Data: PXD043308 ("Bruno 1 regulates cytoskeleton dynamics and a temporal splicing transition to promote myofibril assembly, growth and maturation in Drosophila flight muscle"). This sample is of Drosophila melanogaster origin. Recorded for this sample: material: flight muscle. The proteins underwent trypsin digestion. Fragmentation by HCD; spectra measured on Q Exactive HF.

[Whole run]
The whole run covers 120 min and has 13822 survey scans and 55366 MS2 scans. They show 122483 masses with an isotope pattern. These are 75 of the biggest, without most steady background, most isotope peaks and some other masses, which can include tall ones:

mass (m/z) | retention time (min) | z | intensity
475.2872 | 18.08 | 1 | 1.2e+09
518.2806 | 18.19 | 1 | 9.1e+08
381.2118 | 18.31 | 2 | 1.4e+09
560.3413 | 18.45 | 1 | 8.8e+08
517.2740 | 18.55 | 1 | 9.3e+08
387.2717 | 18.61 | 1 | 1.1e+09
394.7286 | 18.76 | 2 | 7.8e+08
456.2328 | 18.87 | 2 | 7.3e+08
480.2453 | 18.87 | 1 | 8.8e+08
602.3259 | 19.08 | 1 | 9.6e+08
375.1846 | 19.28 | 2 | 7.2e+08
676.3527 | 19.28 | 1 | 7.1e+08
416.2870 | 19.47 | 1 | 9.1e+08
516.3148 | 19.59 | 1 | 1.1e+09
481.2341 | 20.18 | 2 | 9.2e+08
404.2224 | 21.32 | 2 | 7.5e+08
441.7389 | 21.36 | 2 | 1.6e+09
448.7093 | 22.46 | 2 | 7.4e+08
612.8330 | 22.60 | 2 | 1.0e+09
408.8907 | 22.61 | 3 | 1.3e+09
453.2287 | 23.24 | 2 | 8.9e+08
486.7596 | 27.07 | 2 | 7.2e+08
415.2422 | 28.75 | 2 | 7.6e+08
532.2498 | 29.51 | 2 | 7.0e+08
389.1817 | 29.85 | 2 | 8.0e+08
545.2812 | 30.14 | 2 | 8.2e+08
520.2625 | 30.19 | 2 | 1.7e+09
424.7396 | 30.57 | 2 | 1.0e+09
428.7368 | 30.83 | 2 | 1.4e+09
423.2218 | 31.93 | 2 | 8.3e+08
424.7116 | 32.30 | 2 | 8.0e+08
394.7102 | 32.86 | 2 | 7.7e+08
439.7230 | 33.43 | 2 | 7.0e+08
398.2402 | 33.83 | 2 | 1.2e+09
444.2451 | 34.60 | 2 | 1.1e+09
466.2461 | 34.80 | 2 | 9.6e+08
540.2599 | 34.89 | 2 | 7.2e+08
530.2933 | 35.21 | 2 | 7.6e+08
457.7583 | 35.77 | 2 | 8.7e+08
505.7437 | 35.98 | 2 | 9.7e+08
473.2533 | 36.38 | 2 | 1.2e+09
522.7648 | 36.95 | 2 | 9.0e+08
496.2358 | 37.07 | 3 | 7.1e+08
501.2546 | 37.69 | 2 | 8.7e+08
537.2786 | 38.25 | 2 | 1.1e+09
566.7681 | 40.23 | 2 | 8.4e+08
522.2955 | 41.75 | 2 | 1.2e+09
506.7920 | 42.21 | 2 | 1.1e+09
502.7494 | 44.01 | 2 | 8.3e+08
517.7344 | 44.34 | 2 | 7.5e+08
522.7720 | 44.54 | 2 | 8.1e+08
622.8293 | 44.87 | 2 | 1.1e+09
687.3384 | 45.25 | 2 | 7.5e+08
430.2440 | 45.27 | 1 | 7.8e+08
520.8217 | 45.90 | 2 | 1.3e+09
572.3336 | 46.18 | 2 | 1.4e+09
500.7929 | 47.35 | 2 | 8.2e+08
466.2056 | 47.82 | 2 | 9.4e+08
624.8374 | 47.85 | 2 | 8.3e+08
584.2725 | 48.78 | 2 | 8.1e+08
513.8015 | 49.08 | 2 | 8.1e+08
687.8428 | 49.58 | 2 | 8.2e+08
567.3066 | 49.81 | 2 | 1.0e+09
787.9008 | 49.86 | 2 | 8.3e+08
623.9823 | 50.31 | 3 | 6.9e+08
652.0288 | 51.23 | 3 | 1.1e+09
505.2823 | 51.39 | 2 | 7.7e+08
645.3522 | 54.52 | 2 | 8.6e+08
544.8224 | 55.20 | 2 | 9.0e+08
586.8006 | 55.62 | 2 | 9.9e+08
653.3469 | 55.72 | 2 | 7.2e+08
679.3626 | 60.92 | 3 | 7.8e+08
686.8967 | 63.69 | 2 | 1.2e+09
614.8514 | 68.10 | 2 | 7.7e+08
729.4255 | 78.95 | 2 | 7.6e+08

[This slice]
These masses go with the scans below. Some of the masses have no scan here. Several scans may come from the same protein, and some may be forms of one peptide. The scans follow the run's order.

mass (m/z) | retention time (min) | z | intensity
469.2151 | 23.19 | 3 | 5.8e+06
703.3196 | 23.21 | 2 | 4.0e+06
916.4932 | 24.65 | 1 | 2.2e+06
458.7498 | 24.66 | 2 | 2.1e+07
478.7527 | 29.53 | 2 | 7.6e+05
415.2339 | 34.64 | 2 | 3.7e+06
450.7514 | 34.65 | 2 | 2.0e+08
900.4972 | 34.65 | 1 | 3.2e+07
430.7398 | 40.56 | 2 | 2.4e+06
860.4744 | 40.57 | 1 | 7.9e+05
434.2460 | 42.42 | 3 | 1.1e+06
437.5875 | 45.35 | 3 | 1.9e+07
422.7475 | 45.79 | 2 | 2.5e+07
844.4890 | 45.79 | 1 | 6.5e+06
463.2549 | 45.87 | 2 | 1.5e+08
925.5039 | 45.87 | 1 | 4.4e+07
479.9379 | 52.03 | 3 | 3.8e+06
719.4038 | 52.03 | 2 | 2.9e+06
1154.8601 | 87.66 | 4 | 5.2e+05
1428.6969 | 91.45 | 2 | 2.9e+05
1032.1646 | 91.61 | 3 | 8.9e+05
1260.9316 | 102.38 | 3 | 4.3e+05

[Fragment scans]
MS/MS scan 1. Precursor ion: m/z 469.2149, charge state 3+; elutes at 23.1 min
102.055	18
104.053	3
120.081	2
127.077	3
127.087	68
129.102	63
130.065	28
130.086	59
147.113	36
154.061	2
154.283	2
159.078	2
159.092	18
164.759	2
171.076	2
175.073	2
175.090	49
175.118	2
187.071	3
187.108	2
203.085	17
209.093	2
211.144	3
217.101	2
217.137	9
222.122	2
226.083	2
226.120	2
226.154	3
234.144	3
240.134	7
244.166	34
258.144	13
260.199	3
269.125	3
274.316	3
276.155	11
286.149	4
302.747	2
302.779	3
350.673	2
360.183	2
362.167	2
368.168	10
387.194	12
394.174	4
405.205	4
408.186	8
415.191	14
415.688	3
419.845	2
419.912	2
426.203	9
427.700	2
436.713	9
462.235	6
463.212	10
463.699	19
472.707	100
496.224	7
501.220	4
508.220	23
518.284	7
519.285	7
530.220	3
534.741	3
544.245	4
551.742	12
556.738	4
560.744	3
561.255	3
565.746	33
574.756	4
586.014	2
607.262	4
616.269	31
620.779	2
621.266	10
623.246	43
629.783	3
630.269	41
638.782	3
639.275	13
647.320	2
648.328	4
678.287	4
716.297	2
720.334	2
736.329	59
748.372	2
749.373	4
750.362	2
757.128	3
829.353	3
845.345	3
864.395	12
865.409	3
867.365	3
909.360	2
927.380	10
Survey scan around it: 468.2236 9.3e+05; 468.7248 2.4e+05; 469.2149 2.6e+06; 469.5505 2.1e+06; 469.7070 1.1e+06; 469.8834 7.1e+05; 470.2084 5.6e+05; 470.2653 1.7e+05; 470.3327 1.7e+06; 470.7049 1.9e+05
ID: EREEREDWEK (0.98)
Fragment matches:
102.055  a1
129.102  y1-H2O
130.086  y1-NH3
147.113  y1
159.092  W immonium
258.144  y2-H2O
269.125  b2-NH3
276.155  y2
286.149  b2
350.673  b5^2
387.194  a3
415.191  b3
426.203  y9^3
462.235  y3
463.212  precursor-H2O^3
463.699  b7-H2O^2
472.707  b7^2
496.224  y7^2
530.220  ERED internal
544.245  b4
551.742  y8-H2O^2
556.738  b8-H2O^2
560.744  y8^2
565.746  b8^2
621.266  b9-H2O^2
629.783  y9-H2O^2
630.269  b9^2
927.380  b7-NH3

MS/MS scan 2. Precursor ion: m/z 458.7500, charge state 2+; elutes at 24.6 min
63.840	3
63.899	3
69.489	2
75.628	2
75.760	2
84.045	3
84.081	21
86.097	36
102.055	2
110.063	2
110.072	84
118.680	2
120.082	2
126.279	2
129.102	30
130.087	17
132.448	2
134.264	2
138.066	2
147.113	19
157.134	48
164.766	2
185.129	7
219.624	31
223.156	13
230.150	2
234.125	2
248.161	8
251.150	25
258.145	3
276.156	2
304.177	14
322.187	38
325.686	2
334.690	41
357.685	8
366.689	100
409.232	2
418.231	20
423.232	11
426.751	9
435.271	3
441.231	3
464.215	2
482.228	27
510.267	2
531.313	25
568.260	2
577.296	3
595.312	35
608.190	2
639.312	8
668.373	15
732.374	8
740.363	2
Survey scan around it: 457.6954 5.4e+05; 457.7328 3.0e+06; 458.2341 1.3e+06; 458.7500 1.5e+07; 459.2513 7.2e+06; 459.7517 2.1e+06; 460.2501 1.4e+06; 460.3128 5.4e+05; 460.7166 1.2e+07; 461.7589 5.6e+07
ID: ALHLSM[+15.9949]TK (0.99)
Fragment matches:
84.081  K-NH3 immonium
86.097  L/I immonium
110.072  H immonium
129.102  y1-H2O
130.087  y1-NH3
147.113  y1
157.134  a2
185.129  b2
223.156  LH-CO internal
230.150  y2-H2O
248.161  y2
251.150  LH internal
304.177  b3-H2O
322.187  b3
334.690  y6-CH4SO^2
357.685  y6-H2O^2
366.689  y6^2
418.231  y4-CH4SO
423.232  y7^2
426.751  precursor-CH4SO^2
435.271  b4
464.215  y4-H2O
482.228  y4
531.313  y5-CH4SO
577.296  y5-H2O
595.312  y5
668.373  y6-CH4SO
732.374  y6

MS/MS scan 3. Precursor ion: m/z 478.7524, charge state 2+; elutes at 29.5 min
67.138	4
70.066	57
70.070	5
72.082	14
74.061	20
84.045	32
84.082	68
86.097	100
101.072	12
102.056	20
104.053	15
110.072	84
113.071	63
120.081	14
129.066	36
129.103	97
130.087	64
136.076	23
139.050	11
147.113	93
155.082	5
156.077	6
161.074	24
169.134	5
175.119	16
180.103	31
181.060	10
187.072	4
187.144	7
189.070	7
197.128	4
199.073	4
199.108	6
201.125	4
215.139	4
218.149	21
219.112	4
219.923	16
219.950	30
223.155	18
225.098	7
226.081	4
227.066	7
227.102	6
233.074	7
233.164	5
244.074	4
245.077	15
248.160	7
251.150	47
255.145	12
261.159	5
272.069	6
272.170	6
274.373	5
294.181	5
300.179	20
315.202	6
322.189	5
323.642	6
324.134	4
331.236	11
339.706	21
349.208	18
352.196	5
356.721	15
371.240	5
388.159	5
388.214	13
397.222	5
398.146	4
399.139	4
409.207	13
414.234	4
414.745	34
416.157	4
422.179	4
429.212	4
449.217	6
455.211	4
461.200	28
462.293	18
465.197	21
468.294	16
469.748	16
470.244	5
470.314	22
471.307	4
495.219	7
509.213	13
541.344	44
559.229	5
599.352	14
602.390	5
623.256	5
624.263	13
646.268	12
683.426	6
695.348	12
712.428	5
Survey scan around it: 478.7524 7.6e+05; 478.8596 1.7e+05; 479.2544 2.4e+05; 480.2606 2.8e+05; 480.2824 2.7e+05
ID: EDIHITTK (0.90)
Fragment matches:
74.061  T immonium
84.045  E-H2O immonium
84.082  K-NH3 immonium
86.097  L/I immonium
102.056  a1
110.072  H immonium
129.103  y1-H2O
130.087  y1-NH3
147.113  y1
227.066  b2-H2O
245.077  b2
248.160  y2
300.179  y5^2
349.208  y3
352.196  HIT internal
356.721  y6^2
414.234  y7^2
462.293  y4
469.748  precursor-H2O^2
470.244  precursor-NH3^2
495.219  b4
599.352  y5
712.428  y6

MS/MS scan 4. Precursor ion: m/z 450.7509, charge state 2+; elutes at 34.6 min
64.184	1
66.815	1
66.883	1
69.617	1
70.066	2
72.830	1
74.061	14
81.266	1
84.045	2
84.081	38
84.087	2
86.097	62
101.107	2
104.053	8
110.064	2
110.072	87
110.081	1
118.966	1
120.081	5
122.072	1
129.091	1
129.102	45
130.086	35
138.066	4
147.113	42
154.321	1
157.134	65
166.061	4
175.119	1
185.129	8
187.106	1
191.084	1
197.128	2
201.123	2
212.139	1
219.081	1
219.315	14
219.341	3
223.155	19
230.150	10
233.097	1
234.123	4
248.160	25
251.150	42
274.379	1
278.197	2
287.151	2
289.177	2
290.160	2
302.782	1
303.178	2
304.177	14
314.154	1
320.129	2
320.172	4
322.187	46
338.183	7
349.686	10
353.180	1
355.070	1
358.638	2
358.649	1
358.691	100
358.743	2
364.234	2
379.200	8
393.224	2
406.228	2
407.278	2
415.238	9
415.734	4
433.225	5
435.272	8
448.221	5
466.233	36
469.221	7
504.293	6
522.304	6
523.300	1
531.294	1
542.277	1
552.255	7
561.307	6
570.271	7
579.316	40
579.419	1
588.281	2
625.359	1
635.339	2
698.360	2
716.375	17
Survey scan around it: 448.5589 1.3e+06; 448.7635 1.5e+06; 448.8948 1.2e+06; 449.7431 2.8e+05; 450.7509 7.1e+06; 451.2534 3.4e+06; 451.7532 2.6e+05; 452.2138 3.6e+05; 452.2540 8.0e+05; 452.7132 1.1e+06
Relative to scan 2, this peptide measures about 16.00 Da lighter. Recurring here: that scan's b2, b3, b4, y1 and y2. Shifted by that mass, divided by the ion's charge: scan 2's y4 to 466.233, y5 to 579.316, y6 to 716.375, y6^2 to 358.691, y7^2 to 415.238.
ID: ALHLSMTK (0.99)
Fragment matches:
74.061  T immonium
84.081  K-NH3 immonium
86.097  L/I immonium
101.107  K immonium
104.053  M immonium
110.072  H immonium
129.102  y1-H2O
130.086  y1-NH3
147.113  y1
157.134  a2
185.129  b2
191.084  SM-CO internal
201.123  LS internal
219.081  SM internal
223.155  LH-CO internal
230.150  y2-H2O
233.097  MT internal
248.160  y2
251.150  LH internal
290.160  y5^2
304.177  b3-H2O
320.129  SMT internal
320.172  HLS-H2O internal
322.187  b3
338.183  HLS internal
349.686  y6-H2O^2
358.691  y6^2
364.234  LHL internal
379.200  y3
406.228  y7-H2O^2
407.278  a4
415.238  y7^2
435.272  b4
448.221  y4-H2O
466.233  y4
469.221  HLSM internal
504.293  b5-H2O
522.304  b5
561.307  y5-H2O
579.316  y5
635.339  b6-H2O
698.360  y6-H2O
716.375  y6

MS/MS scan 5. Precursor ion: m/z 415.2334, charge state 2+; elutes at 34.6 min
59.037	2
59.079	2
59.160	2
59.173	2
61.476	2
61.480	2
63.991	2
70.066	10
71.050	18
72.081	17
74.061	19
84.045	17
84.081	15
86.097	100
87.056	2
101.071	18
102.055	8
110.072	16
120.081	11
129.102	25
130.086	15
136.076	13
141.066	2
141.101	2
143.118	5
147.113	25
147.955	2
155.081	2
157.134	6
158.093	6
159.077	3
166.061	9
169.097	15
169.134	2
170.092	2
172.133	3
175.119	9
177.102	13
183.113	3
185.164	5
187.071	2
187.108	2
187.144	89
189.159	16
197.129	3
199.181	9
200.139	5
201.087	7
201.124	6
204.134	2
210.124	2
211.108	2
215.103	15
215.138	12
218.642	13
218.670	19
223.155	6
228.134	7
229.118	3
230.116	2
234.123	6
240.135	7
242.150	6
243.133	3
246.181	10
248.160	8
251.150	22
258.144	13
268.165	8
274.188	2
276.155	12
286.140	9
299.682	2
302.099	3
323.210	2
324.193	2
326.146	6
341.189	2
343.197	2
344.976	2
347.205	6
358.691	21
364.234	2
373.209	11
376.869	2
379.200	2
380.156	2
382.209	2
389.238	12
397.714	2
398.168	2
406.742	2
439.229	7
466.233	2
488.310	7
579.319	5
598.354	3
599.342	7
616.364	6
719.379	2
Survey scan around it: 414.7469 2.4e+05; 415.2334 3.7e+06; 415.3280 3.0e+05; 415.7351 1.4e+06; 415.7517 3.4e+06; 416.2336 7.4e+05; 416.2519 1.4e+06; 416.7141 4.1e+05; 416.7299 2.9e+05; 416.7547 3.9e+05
Against scan 4, this peptide measures about 71.03 Da lighter. The two peak together, so the shorter may have broken off the longer in the ion source. Shared peaks include that scan's y1, y2, y3, y4, y5 and y6^2. Shifted by that mass: scan 4's b3 to 251.150 (b2 here), b4 to 364.234 (b3 here).
ID: LHLSMTK (0.90)
Fragment matches:
74.061  T immonium
84.081  K-NH3 immonium
86.097  L/I immonium
110.072  H immonium
129.102  y1-H2O
130.086  y1-NH3
147.113  y1
223.155  a2
248.160  y2
251.150  b2
358.691  y6^2
364.234  b3
379.200  y3
466.233  y4
579.319  y5

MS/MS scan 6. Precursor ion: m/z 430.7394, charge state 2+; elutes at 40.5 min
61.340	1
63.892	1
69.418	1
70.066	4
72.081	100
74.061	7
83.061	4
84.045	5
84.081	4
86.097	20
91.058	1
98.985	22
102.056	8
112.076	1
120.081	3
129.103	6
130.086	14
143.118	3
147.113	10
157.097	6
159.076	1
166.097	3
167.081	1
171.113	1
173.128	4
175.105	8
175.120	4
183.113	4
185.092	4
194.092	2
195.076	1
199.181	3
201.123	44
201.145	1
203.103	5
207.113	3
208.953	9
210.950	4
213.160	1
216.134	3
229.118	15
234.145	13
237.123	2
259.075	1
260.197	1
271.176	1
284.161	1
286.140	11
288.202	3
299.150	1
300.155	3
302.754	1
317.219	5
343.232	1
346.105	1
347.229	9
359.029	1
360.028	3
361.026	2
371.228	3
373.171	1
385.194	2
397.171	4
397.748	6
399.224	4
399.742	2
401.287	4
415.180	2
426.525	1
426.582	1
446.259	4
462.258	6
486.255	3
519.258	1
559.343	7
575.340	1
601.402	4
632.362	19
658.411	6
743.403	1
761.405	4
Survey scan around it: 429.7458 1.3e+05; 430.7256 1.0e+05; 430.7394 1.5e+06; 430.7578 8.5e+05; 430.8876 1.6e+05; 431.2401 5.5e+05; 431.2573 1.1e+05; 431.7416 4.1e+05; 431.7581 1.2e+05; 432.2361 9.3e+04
ID: VEGLDLSK (0.90)
Fragment matches:
72.081  V immonium
84.045  E-H2O immonium
84.081  K-NH3 immonium
86.097  L/I immonium
102.056  E immonium
129.103  y1-H2O
130.086  y1-NH3
143.118  GL-CO internal
147.113  y1
171.113  GL internal
201.123  a2
216.134  y2-H2O
229.118  b2
234.145  y2
286.140  b3
300.155  EGL internal
347.229  y3
371.228  a4
399.224  b4
415.180  EGLD internal
462.258  y4
575.340  y5
632.362  y6
761.405  y7
Probably co-isolated: TTVLEGIK/2 at m/z 430.76, with b2 203.103, y2 260.197, y3 317.219, y4 446.259, y5 559.343, y6 658.411

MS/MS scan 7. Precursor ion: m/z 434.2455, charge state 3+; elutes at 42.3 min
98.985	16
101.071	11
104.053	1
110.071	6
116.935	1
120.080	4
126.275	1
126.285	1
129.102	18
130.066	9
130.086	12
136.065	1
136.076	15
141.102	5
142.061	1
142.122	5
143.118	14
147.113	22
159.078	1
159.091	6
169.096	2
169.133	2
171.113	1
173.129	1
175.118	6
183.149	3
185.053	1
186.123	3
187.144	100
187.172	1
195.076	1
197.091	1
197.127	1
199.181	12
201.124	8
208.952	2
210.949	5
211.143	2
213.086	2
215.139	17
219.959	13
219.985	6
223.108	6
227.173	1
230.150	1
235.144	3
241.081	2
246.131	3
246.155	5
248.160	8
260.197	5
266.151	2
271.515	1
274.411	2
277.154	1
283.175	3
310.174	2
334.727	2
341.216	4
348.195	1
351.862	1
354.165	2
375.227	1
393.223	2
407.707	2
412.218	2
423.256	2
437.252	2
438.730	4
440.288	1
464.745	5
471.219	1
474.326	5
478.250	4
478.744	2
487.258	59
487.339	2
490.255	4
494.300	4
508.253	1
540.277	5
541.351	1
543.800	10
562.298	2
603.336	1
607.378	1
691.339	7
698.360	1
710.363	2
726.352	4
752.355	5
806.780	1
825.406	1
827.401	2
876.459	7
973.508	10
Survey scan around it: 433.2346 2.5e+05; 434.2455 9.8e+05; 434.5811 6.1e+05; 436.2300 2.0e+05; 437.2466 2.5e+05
ID: TILPK[+57.0215]EQWTK (0.75)
Fragment matches:
101.071  Q immonium
129.102  y1-H2O
130.086  y1-NH3
147.113  y1
159.091  W immonium
183.149  LP-CO internal
187.144  a2
197.127  b2-H2O
199.181  IL-CO internal
211.143  LP internal
215.139  b2
227.173  IL internal
230.150  y2-H2O
248.160  y2
283.175  PK[+57.0215] internal
412.218  PK[+57.0215]E internal
438.730  y6^2
478.250  y7-H2O^2
478.744  y7-NH3^2
487.258  y7^2
540.277  PK[+57.0215]EQ internal
543.800  y8^2
562.298  y4
691.339  y5
726.352  PK[+57.0215]EQW internal
827.401  PK[+57.0215]EQWT internal
876.459  y6
973.508  y7

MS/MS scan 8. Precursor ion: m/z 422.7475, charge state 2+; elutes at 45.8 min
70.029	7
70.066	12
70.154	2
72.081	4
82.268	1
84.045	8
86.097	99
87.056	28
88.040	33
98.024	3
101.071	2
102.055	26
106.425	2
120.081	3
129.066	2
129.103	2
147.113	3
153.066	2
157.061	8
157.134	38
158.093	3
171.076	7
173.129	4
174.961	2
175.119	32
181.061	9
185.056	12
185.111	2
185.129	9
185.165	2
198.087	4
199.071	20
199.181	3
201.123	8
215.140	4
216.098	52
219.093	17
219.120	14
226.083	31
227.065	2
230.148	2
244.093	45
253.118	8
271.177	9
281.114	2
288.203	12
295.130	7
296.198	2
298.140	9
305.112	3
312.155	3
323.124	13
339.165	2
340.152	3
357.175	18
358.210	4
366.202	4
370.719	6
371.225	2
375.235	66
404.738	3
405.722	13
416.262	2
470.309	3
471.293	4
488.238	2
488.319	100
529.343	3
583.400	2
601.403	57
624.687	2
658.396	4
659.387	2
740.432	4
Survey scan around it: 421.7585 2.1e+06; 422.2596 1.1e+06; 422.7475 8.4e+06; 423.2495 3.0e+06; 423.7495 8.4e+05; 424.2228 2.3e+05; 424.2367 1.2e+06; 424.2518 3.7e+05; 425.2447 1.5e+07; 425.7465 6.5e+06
ID: NELLSLR (0.90) / NEIISIR (0.10)
The sequence fits with Ile and with Leu.
Fragment matches for the first candidate:
84.045  E-H2O immonium
86.097  L/I immonium
87.056  a1
102.055  E immonium
158.093  y1-NH3
173.129  LS-CO internal
175.119  y1
201.123  LS internal
216.098  a2
226.083  b2-H2O
227.065  b2-NH3
244.093  b2
271.177  y2-NH3
288.203  y2
339.165  b3-H2O
340.152  b3-NH3
357.175  b3
358.210  y3-NH3
375.235  y3
470.309  y4-H2O
471.293  y4-NH3
488.319  y4
601.403  y5

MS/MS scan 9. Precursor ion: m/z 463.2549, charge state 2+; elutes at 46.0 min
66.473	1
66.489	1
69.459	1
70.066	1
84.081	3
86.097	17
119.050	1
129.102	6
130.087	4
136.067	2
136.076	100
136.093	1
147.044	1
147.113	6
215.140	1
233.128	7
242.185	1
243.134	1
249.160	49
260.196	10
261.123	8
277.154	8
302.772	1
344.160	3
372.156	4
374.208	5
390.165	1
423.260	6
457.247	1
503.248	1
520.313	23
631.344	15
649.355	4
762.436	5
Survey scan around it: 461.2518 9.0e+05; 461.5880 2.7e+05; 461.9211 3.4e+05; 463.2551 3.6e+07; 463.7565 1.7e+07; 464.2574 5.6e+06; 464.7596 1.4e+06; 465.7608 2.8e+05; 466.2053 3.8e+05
ID: YLEPYLK (0.99)
Fragment matches:
70.066  P immonium
84.081  K-NH3 immonium
86.097  L/I immonium
129.102  y1-H2O
130.087  y1-NH3
136.076  Y immonium
147.113  y1
215.140  LE-CO internal
233.128  PY-CO internal
242.185  y2-H2O
243.134  LE internal
249.160  a2
260.196  y2
261.123  PY internal
277.154  b2
372.156  EPY-H2O internal
374.208  PYL internal
390.165  EPY internal
423.260  y3
503.248  b4
520.313  y4
631.344  y5-H2O
649.355  y5
762.436  y6

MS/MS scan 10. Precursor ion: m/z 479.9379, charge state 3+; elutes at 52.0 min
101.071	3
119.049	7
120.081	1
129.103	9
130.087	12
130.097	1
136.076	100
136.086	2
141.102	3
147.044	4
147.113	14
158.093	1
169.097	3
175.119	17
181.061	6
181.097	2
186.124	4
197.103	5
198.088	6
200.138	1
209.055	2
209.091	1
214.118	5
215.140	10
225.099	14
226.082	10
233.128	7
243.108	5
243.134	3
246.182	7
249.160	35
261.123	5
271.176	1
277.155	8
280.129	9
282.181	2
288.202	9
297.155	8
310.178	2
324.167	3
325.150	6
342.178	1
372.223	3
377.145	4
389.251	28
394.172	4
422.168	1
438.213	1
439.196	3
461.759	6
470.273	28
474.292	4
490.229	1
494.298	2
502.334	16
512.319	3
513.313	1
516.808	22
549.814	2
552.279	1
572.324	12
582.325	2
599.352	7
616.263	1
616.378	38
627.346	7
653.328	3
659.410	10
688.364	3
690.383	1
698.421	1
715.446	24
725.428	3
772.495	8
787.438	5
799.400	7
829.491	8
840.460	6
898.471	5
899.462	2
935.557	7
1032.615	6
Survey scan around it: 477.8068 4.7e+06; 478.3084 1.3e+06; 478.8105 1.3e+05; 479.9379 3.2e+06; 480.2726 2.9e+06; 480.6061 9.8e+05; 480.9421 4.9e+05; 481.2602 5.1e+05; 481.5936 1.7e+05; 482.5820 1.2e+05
Compared with scan 9, this peptide measures about 512.30 Da heavier. Recurring here: scan 9's b2 and y1. Shifted by that mass: that scan's y2 to 772.495 (y6 here), y3 to 935.557 (y7 here), y4 to 1032.615 (y8 here).
ID: YLEPYLK[+57.0215]EVVK (0.75)
Fragment matches:
129.103  y1-H2O
130.087  y1-NH3
136.076  Y immonium
147.113  y1
246.182  y2
249.160  a2
277.155  b2
474.292  y4
516.808  y8^2
572.324  y9-H2O^2
659.410  y5
688.364  PYLK[+57.0215]E internal
772.495  y6
787.438  PYLK[+57.0215]EV internal
935.557  y7
1032.615  y8

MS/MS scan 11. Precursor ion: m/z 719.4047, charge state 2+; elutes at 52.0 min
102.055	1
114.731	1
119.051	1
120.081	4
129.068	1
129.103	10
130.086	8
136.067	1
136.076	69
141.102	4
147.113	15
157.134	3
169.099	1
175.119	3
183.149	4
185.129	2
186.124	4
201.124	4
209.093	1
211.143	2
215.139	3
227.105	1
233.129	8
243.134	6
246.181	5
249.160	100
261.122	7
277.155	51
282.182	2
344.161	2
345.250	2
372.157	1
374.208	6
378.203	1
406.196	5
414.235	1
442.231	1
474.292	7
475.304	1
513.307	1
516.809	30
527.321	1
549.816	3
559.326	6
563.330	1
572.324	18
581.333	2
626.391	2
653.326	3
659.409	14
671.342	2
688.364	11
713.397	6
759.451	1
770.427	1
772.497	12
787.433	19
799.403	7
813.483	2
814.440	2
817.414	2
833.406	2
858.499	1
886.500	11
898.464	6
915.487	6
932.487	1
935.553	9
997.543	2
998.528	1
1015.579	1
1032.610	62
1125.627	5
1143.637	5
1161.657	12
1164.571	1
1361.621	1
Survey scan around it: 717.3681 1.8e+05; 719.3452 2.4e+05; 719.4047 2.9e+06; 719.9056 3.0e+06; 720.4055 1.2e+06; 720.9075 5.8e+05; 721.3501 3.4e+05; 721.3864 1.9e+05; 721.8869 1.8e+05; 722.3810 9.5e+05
Compared with scan 9, this peptide measures about 512.30 Da heavier. The peaks in common include scan 9's b2 and y1. Shifted by that mass: that scan's y2 to 772.497 (y6 here), y3 to 935.553 (y7 here), y4 to 1032.610 (y8 here), y5 to 1161.657 (y9 here).
ID: YLEPYLK[+57.0215]EVVK (0.75)
Fragment matches:
102.055  E immonium
129.103  y1-H2O
130.086  y1-NH3
136.076  Y immonium
147.113  y1
209.093  EP-H2O internal
215.139  LE-CO internal
227.105  EP internal
233.129  PY-CO internal
243.134  LE internal
246.181  y2
249.160  a2
261.122  PY internal
277.155  b2
345.250  y3
374.208  PYL internal
378.203  a3
406.196  b3
414.235  K[+57.0215]EV internal
474.292  y4
513.307  K[+57.0215]EVV internal
516.809  y8^2
527.321  LK[+57.0215]EV internal
559.326  PYLK[+57.0215] internal
572.324  y9-H2O^2
581.333  y9^2
659.409  y5
688.364  PYLK[+57.0215]E internal
772.497  y6
787.433  PYLK[+57.0215]EV internal
935.553  y7
1015.579  y8-NH3
1032.610  y8
1143.637  y9-H2O
1161.657  y9

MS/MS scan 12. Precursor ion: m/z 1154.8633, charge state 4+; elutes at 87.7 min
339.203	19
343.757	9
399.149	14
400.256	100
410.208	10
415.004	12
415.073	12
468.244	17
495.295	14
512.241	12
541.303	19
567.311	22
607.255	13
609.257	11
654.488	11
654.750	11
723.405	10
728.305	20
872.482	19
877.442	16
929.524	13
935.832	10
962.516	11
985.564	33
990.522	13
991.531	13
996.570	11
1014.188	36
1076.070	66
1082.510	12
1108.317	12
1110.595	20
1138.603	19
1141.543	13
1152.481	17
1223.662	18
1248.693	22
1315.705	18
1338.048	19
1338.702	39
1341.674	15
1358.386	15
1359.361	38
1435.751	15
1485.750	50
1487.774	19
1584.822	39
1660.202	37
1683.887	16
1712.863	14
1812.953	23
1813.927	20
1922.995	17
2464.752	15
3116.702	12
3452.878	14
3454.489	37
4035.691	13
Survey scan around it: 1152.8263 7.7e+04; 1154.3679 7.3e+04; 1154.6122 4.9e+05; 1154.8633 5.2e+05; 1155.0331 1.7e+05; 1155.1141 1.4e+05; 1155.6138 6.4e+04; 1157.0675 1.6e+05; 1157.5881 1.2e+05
ID: not identified

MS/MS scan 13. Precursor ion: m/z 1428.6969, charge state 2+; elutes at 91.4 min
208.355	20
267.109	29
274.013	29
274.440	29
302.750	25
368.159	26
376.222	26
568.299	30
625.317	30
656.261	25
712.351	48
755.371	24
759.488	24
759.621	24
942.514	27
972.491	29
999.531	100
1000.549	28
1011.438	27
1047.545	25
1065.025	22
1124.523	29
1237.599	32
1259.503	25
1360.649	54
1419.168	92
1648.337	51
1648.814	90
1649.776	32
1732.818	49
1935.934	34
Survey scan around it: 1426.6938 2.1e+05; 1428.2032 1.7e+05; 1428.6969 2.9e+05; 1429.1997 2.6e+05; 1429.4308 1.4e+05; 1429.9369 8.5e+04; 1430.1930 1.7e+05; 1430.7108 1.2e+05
ID: HESLQDETALLQLYQN[+0.9840]FLSTFETK (0.65) / HESLQDETALLQLYQ[+0.9840]NFLSTFETK (0.10) / HESLQDETALLQ[+0.9840]LYQNFLSTFETK (0.05)
Fragment matches for the first candidate:
267.109  b2
625.317  y5
712.351  y6
1011.438  b9
1124.523  b10
1237.599  b11
1360.649  y11-H2O

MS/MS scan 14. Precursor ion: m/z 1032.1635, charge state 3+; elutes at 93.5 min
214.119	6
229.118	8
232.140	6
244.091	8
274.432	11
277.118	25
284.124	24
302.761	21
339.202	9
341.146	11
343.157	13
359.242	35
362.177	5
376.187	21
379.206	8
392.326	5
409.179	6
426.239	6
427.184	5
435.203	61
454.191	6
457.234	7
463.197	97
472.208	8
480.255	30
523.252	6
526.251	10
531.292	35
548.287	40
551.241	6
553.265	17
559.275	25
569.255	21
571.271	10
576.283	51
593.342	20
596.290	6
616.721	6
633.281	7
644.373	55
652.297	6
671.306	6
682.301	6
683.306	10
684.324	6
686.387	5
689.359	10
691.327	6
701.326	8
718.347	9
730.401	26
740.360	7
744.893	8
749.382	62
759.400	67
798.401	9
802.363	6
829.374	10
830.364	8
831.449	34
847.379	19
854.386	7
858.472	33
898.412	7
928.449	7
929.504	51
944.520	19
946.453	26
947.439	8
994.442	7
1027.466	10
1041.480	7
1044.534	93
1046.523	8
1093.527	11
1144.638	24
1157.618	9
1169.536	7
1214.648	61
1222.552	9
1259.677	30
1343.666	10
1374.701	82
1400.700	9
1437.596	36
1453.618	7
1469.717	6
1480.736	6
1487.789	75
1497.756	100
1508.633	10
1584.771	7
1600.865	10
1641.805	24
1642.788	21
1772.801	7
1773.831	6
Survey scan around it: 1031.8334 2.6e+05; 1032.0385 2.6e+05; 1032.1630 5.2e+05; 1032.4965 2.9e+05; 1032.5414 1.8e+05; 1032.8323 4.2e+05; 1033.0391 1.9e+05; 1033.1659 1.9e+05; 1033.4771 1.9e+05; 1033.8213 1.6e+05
ID: unassigned

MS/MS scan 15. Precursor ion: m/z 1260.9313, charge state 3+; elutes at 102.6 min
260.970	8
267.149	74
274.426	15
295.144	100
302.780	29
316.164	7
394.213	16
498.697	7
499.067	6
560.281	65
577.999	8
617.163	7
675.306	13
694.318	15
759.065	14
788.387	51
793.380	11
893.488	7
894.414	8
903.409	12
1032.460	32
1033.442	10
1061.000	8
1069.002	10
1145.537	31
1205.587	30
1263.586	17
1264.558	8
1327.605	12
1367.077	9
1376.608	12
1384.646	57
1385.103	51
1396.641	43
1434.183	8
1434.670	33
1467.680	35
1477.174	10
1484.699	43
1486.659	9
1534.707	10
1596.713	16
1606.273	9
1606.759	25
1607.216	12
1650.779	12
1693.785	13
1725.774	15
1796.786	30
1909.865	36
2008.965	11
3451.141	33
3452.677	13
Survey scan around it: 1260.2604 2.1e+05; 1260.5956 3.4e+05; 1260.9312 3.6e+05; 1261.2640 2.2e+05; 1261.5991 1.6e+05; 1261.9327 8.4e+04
ID: no peptide assigned
Seems to contain ions of: FFVSSGSVTVNEDSSVQVLAEEAHNIEDIDANEAR/3 at m/z 1260.26, with b2 295.144, b3 394.213, y5 560.281, y6 675.306, y7 788.387, y9 1032.460, y10 1145.537, y12 1396.641, y13 1467.680, y15 1725.774, y18 2008.965

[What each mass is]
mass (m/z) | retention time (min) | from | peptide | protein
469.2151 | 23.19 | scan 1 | EREEREDWEK | UQCR-14
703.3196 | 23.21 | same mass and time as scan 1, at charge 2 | EREEREDWEK | UQCR-14
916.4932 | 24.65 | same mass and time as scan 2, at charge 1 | ALHLSM[+15.9949]TK | UQCR-14
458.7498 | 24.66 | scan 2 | ALHLSM[+15.9949]TK | UQCR-14
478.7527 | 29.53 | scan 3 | EDIHITTK | Ar3
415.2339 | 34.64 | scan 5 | LHLSMTK | UQCR-14
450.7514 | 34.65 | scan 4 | ALHLSMTK | UQCR-14
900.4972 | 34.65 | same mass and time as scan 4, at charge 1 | ALHLSMTK | UQCR-14
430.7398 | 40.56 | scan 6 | VEGLDLSK | -
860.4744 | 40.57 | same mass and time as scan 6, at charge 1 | VEGLDLSK | -
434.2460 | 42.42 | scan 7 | TILPK[+57.0215]EQWTK (uncertain) | UQCR-14, if the peptide is right
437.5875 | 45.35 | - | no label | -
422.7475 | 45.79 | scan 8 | NELLSLR | RpL35-RA
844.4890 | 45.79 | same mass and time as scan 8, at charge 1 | NELLSLR | RpL35-RA
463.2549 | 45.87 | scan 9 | YLEPYLK | UQCR-14
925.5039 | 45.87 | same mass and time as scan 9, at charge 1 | YLEPYLK | UQCR-14
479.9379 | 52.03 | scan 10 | YLEPYLK[+57.0215]EVVK (uncertain) | UQCR-14, if the peptide is right
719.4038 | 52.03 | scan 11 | YLEPYLK[+57.0215]EVVK (uncertain) | UQCR-14, if the peptide is right
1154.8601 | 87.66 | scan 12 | no label | -
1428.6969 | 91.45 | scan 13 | HESLQDETALLQLYQN[+0.9840]FLSTFETK (uncertain) | Rpn9
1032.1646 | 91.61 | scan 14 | no label | -
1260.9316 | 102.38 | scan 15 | no label | -

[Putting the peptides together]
- Scans 1, 2, 4, 5 and 9: 4 peptides of Cytochrome b-c1 complex subunit 7 (UQCR-14, Q9VXI6). These scans cover residues 65-72, 89-95 and 100-109 of its 111 residues. Scans 7, 10 and 11 may belong here too.